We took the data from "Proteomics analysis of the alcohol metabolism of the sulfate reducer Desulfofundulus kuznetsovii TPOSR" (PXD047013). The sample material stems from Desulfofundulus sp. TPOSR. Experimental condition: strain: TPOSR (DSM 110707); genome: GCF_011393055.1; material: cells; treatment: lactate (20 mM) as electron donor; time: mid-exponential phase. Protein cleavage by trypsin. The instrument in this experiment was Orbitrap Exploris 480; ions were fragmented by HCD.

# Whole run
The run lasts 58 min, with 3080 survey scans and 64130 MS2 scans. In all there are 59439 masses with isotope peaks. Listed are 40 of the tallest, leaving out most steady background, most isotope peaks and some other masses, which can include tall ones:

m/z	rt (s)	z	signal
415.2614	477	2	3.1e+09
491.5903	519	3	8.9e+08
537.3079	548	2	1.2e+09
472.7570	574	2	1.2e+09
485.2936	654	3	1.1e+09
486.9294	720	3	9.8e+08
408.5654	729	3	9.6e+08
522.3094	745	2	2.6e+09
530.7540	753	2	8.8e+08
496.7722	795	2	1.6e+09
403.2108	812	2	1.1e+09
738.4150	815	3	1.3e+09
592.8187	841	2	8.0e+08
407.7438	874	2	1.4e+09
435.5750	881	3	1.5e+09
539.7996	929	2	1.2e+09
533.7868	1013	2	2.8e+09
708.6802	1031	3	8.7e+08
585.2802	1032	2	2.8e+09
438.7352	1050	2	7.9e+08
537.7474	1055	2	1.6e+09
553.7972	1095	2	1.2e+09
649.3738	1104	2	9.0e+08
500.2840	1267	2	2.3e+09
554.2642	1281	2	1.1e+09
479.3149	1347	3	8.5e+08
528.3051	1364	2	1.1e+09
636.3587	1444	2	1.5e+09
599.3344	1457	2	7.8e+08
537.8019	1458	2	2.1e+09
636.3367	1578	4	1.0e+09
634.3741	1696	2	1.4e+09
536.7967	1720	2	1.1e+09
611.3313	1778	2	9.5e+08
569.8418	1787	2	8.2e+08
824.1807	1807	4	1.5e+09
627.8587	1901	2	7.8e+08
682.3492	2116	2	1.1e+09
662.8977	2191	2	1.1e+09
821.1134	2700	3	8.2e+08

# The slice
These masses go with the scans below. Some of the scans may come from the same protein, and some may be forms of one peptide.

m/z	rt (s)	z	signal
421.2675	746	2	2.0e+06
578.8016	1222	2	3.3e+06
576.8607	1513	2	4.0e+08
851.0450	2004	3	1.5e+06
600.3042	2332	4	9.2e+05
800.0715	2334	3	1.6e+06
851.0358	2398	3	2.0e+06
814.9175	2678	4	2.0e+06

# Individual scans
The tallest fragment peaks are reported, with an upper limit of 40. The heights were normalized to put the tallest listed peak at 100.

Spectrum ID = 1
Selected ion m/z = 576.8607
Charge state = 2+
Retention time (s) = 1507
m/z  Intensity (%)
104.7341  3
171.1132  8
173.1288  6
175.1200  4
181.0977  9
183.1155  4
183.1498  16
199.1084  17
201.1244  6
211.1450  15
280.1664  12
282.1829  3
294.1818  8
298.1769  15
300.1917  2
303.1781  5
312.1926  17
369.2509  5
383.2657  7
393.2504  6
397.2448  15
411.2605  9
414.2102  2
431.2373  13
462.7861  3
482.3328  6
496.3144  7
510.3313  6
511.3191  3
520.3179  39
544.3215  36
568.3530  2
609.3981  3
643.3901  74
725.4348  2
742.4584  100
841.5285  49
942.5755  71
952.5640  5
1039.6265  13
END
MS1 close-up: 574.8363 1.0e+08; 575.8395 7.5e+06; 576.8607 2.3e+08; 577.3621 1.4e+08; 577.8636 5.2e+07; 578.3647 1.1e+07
Annotated peaks: 742.4584 y6, 643.3901 y5, 942.5755 y8, 841.5285 y7, 520.3179 y9++, 544.3215 y4, 199.1084 internal-PT, 312.1926 b3, 183.1498 a2, 211.1450 b2, 298.1769 internal-PTV, 397.2448 internal-PTVV, 1039.6265 y9, 431.2373 y3, 280.1664 internal-PTV-H2O, 411.2605 b4, 181.0977 internal-PT-H2O, 171.1132 internal-PT-CO, 294.1818 b3-H2O, 383.2657 a4, 496.3144 internal-PTVVV, 173.1288 internal-TV-CO, 393.2504 b4-H2O, 510.3313 b5, 482.3328 a5, 201.1244 internal-TV, 303.1781 y2, 175.1200 y1, 609.3981 b6, 282.1829 internal-TVV-H2O, 462.7861 y8-H2O++, 300.1917 internal-TVV, 725.4348 y6-NH3, 414.2102 y3-NH3
Assignment: LPTVVVIQQR
ID confidence: near certain, 99%

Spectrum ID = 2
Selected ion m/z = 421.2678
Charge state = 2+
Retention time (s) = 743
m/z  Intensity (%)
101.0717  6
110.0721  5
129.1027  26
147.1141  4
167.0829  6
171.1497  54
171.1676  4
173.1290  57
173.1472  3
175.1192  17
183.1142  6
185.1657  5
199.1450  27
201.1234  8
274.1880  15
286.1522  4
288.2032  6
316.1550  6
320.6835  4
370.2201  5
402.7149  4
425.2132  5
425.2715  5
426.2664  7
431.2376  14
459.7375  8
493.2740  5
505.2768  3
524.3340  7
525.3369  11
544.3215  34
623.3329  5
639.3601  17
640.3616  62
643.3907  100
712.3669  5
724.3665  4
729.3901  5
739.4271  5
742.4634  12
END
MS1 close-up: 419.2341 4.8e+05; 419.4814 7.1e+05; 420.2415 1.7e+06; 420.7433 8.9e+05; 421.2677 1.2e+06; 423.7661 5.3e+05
Relative to scan 1, this peptide measures about 311.19 Da lighter. Shared peaks include scan 1's y1, y3, y4, y5 and y6. Shifted by that mass: that scan's b5 to 199.1450 (b2 here).
Annotated peaks: 643.3907 y5, 171.1497 a2, 544.3215 y4, 199.1450 b2, 175.1192 y1, 431.2376 y3, 742.4634 y6, 101.0717 imm(Q), 286.1522 y2-NH3
Assignment: VVVIQQR
ID confidence: near certain, 99%

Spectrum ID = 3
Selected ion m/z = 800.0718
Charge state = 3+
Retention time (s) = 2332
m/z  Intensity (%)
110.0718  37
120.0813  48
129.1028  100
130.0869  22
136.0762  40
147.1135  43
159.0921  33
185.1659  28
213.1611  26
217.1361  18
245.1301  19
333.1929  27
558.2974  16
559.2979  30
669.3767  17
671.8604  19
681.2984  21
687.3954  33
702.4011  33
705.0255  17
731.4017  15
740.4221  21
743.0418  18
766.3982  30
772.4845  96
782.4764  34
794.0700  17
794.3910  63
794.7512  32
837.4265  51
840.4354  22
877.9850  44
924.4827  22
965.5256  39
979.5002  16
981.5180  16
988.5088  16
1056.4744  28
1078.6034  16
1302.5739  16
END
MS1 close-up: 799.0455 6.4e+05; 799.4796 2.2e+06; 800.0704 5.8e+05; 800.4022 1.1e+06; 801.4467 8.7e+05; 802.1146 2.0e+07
Annotated peaks: 129.1028 y1-H2O, 794.3910 b7, 837.4265 y7, 120.0813 imm(F), 147.1135 y1, 136.0762 imm(Y), 965.5256 y8, 110.0718 imm(H), 159.0921 imm(W), 766.3982 y6, 1056.4744 b9, 333.1929 y2, 130.0869 y1-NH3, 681.2984 b6, 671.8604 y11++, 794.0700 p-H2O+++, 979.5002 y16-NH3++, 1078.6034 y9, 1302.5739 b11-H2O
Assignment: TANHQELFDYTIKAFNTAWK
ID confidence: very likely, 90%

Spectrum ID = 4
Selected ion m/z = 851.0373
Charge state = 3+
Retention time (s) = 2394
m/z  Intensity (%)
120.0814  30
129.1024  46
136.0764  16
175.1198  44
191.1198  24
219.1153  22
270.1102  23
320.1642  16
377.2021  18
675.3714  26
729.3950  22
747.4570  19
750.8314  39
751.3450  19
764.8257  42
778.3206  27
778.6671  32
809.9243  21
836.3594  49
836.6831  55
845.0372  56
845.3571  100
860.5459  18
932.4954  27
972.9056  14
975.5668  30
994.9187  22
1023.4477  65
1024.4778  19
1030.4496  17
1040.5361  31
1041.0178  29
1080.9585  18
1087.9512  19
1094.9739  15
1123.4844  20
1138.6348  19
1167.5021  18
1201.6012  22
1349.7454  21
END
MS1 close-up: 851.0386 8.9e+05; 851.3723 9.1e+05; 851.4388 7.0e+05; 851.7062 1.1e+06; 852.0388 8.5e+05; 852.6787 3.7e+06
Annotated peaks: 845.3571 p-NH3+++, 1023.4477 y9, 845.0372 p-H2O+++, 175.1198 y1, 120.0814 imm(F), 778.3206 y7-NH3, 191.1198 a2, 994.9187 y18++, 219.1153 b2, 1080.9585 y20++, 377.2021 y3, 1030.4496 y19++, 320.1642 b3
Assignment: AFTATAGPGNTLMQEPMSMAEAMR with a potassium ion in place of a proton (+37.956 Da); the site is not settled
ID confidence: toss-up, 40%

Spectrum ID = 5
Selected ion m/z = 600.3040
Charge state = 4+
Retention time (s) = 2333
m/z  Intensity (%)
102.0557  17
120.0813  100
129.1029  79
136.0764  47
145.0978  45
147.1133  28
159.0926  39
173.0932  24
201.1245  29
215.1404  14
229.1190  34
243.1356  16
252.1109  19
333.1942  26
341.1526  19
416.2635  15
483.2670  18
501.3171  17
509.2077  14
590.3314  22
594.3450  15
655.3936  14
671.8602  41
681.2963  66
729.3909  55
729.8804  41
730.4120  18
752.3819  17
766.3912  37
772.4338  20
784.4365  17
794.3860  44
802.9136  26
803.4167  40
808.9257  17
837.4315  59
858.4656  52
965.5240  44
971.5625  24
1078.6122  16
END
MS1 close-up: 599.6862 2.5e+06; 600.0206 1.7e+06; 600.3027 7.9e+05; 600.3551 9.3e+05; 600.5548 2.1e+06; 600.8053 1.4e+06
Same neutral mass as scan 3, at another charge and at about the same time. Recurring here: that scan's b7, y1, y2, y6, y7, y8, y9 and y11++.
Annotated peaks: 120.0813 imm(F), 129.1029 y1-H2O, 681.2963 b6, 837.4315 y7, 136.0764 imm(Y), 145.0978 a2, 794.3860 b7, 965.5240 y8, 671.8602 y11++, 803.4167 y13++ isotope, 159.0926 imm(W), 766.3912 y6, 147.1133 y1, 802.9136 y13++, 333.1942 y2, 173.0932 b2, 590.3314 y10++, 252.1109 internal-NH, 341.1526 b6++, 483.2670 y8++, 102.0557 imm(E), 243.1356 internal-EL, 1078.6122 y9, 215.1404 internal-TI
Assignment: TANHQELFDYTIKAFNTAWK
ID confidence: near certain, 99%

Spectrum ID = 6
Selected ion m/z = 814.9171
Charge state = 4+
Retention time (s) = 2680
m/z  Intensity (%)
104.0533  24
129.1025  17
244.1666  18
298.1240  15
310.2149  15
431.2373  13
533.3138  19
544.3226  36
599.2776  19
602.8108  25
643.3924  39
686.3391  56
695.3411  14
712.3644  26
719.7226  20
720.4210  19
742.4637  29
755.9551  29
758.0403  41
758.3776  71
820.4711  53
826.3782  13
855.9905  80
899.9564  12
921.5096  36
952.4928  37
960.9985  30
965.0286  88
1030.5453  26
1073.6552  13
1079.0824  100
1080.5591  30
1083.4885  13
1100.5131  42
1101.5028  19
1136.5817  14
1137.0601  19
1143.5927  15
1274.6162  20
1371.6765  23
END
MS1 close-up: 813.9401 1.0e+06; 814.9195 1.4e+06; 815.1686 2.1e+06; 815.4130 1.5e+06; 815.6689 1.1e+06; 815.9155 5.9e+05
Compared with scan 1, the neutral mass is about 2103.93 Da heavier. Recurring here: that scan's y3, y4, y5 and y6.
Annotated peaks: 1079.0824 y19++, 965.0286 y17++, 855.9905 y15++, 820.4711 y14++, 1100.5131 b11, 643.3924 y5, 921.5096 y16++, 544.3226 y4, 755.9551 y13++, 742.4637 y6, 1030.5453 y18++, 712.3644 b8, 104.0533 imm(M), 1371.6765 y24-NH3++, 719.7226 y19+++, 720.4210 y12++, 599.2776 b7, 1143.5927 y20++, 695.3411 b8-NH3, 1083.4885 b11-NH3, 431.2373 y3, 826.3782 b9-NH3
Assignment: TAGPGNTLMQEPMSMAEAMRLPTVVVIQQR
ID confidence: near certain, 99%

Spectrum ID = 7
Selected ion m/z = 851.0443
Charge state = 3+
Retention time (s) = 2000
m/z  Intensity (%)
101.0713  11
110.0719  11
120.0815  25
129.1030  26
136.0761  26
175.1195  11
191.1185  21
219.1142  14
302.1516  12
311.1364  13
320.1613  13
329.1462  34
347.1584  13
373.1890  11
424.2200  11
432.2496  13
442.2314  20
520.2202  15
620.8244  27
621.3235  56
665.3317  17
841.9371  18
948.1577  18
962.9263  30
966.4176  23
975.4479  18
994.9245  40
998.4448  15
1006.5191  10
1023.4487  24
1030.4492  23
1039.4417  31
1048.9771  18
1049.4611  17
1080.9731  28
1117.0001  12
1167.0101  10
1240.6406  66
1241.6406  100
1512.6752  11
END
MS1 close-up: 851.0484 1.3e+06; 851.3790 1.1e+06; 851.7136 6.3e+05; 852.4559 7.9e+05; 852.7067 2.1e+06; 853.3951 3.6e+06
Annotated peaks: 994.9245 y18++, 1039.4417 y9, 962.9263 y18-CH4SO++, 1080.9731 y20++, 120.0815 imm(F), 966.4176 y17++, 1030.4492 y19++, 191.1185 a2, 975.4479 y9-CH4SO, 520.2202 y9++, 998.4448 y19-CH4SO++, 219.1142 b2, 320.1613 b3, 302.1516 b3-H2O, 101.0713 imm(Q), 1512.6752 b15, 175.1195 y1, 373.1890 b4-H2O, 1167.0101 y22++
Assignment: AFTATAGPGNTLMQEPM(ox)SMAEAMR + a sodium ion in place of a proton (+21.982 Da) (site open)
ID confidence: long shot, 15%
Runners-up: AFTATAGPGNTLMQEPMSM(ox)AEAMR + a sodium ion in place of a proton (+21.982 Da) (site open) [long shot, 15%]; AFTATAGPGNTLMQEPMSMAEAM(ox)R with a sodium ion in place of a proton (+21.982 Da); the site is not settled [long shot, 5%]

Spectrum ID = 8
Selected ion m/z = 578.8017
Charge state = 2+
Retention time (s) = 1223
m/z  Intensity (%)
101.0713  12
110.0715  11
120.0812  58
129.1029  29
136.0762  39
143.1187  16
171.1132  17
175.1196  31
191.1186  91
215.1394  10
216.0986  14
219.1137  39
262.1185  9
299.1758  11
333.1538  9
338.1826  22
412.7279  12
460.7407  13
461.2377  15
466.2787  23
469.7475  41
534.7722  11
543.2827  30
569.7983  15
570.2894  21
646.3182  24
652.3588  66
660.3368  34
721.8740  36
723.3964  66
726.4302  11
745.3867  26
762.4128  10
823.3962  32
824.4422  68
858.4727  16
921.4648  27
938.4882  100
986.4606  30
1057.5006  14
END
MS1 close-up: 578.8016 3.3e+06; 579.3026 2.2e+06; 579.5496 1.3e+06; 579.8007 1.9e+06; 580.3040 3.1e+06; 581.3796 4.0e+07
Annotated peaks: 938.4882 y7, 191.1186 a2, 824.4422 y6, 652.3588 y4, 723.3964 y5, 120.0812 imm(F), 469.7475 y7++, 136.0762 imm(Y), 219.1137 b2, 175.1196 y1, 543.2827 y8++, 921.4648 y7-NH3, 466.2787 y3, 338.1826 y2, 570.2894 p-NH3++, 461.2377 y7-NH3++, 569.7983 p-H2O++, 216.0986 internal-NT, 460.7407 y7-H2O++, 412.7279 y6++, 534.7722 y8-NH3++, 262.1185 internal-FN, 333.1538 b3
Assignment: AFNTAWKYR
ID confidence: near certain, 99%

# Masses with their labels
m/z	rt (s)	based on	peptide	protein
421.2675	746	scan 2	VVVIQQR	2-oxoglutarate ferredoxin oxidoreductase subunit alpha (A0A1M6HUB1)
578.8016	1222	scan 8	AFNTAWKYR	2-oxoglutarate ferredoxin oxidoreductase subunit alpha (A0A1M6HUB1)
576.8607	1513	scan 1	LPTVVVIQQR	2-oxoglutarate ferredoxin oxidoreductase subunit alpha (A0A1M6HUB1)
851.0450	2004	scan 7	AFTATAGPGNTLMQEPM(ox)SMAEAMR plus a sodium ion in place of a proton (+21.982 Da), site not determined (only a guess)	2-oxoglutarate ferredoxin oxidoreductase subunit alpha (A0A1M6HUB1), if the peptide is right
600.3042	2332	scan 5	TANHQELFDYTIKAFNTAWK	2-oxoglutarate ferredoxin oxidoreductase subunit alpha (A0A1M6HUB1)
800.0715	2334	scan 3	TANHQELFDYTIKAFNTAWK	2-oxoglutarate ferredoxin oxidoreductase subunit alpha (A0A1M6HUB1)
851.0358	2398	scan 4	AFTATAGPGNTLMQEPMSMAEAMR with a potassium ion in place of a proton (+37.956 Da) (unlocalised) (only a guess)	2-oxoglutarate ferredoxin oxidoreductase subunit alpha (A0A1M6HUB1), if the peptide is right
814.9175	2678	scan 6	TAGPGNTLMQEPMSMAEAMRLPTVVVIQQR	2-oxoglutarate ferredoxin oxidoreductase subunit alpha (A0A1M6HUB1)

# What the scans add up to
- Scans 1, 2, 3, 5, 6 and 8: 5 peptides of 2-oxoglutarate ferredoxin oxidoreductase subunit alpha (SAMN02745219_02100, A0A1M6HUB1, Desulfofundulus thermosubterraneus). These scans cover residues 85-114 and 147-168 of its 362 residues. Scans 4 and 7 may belong here too.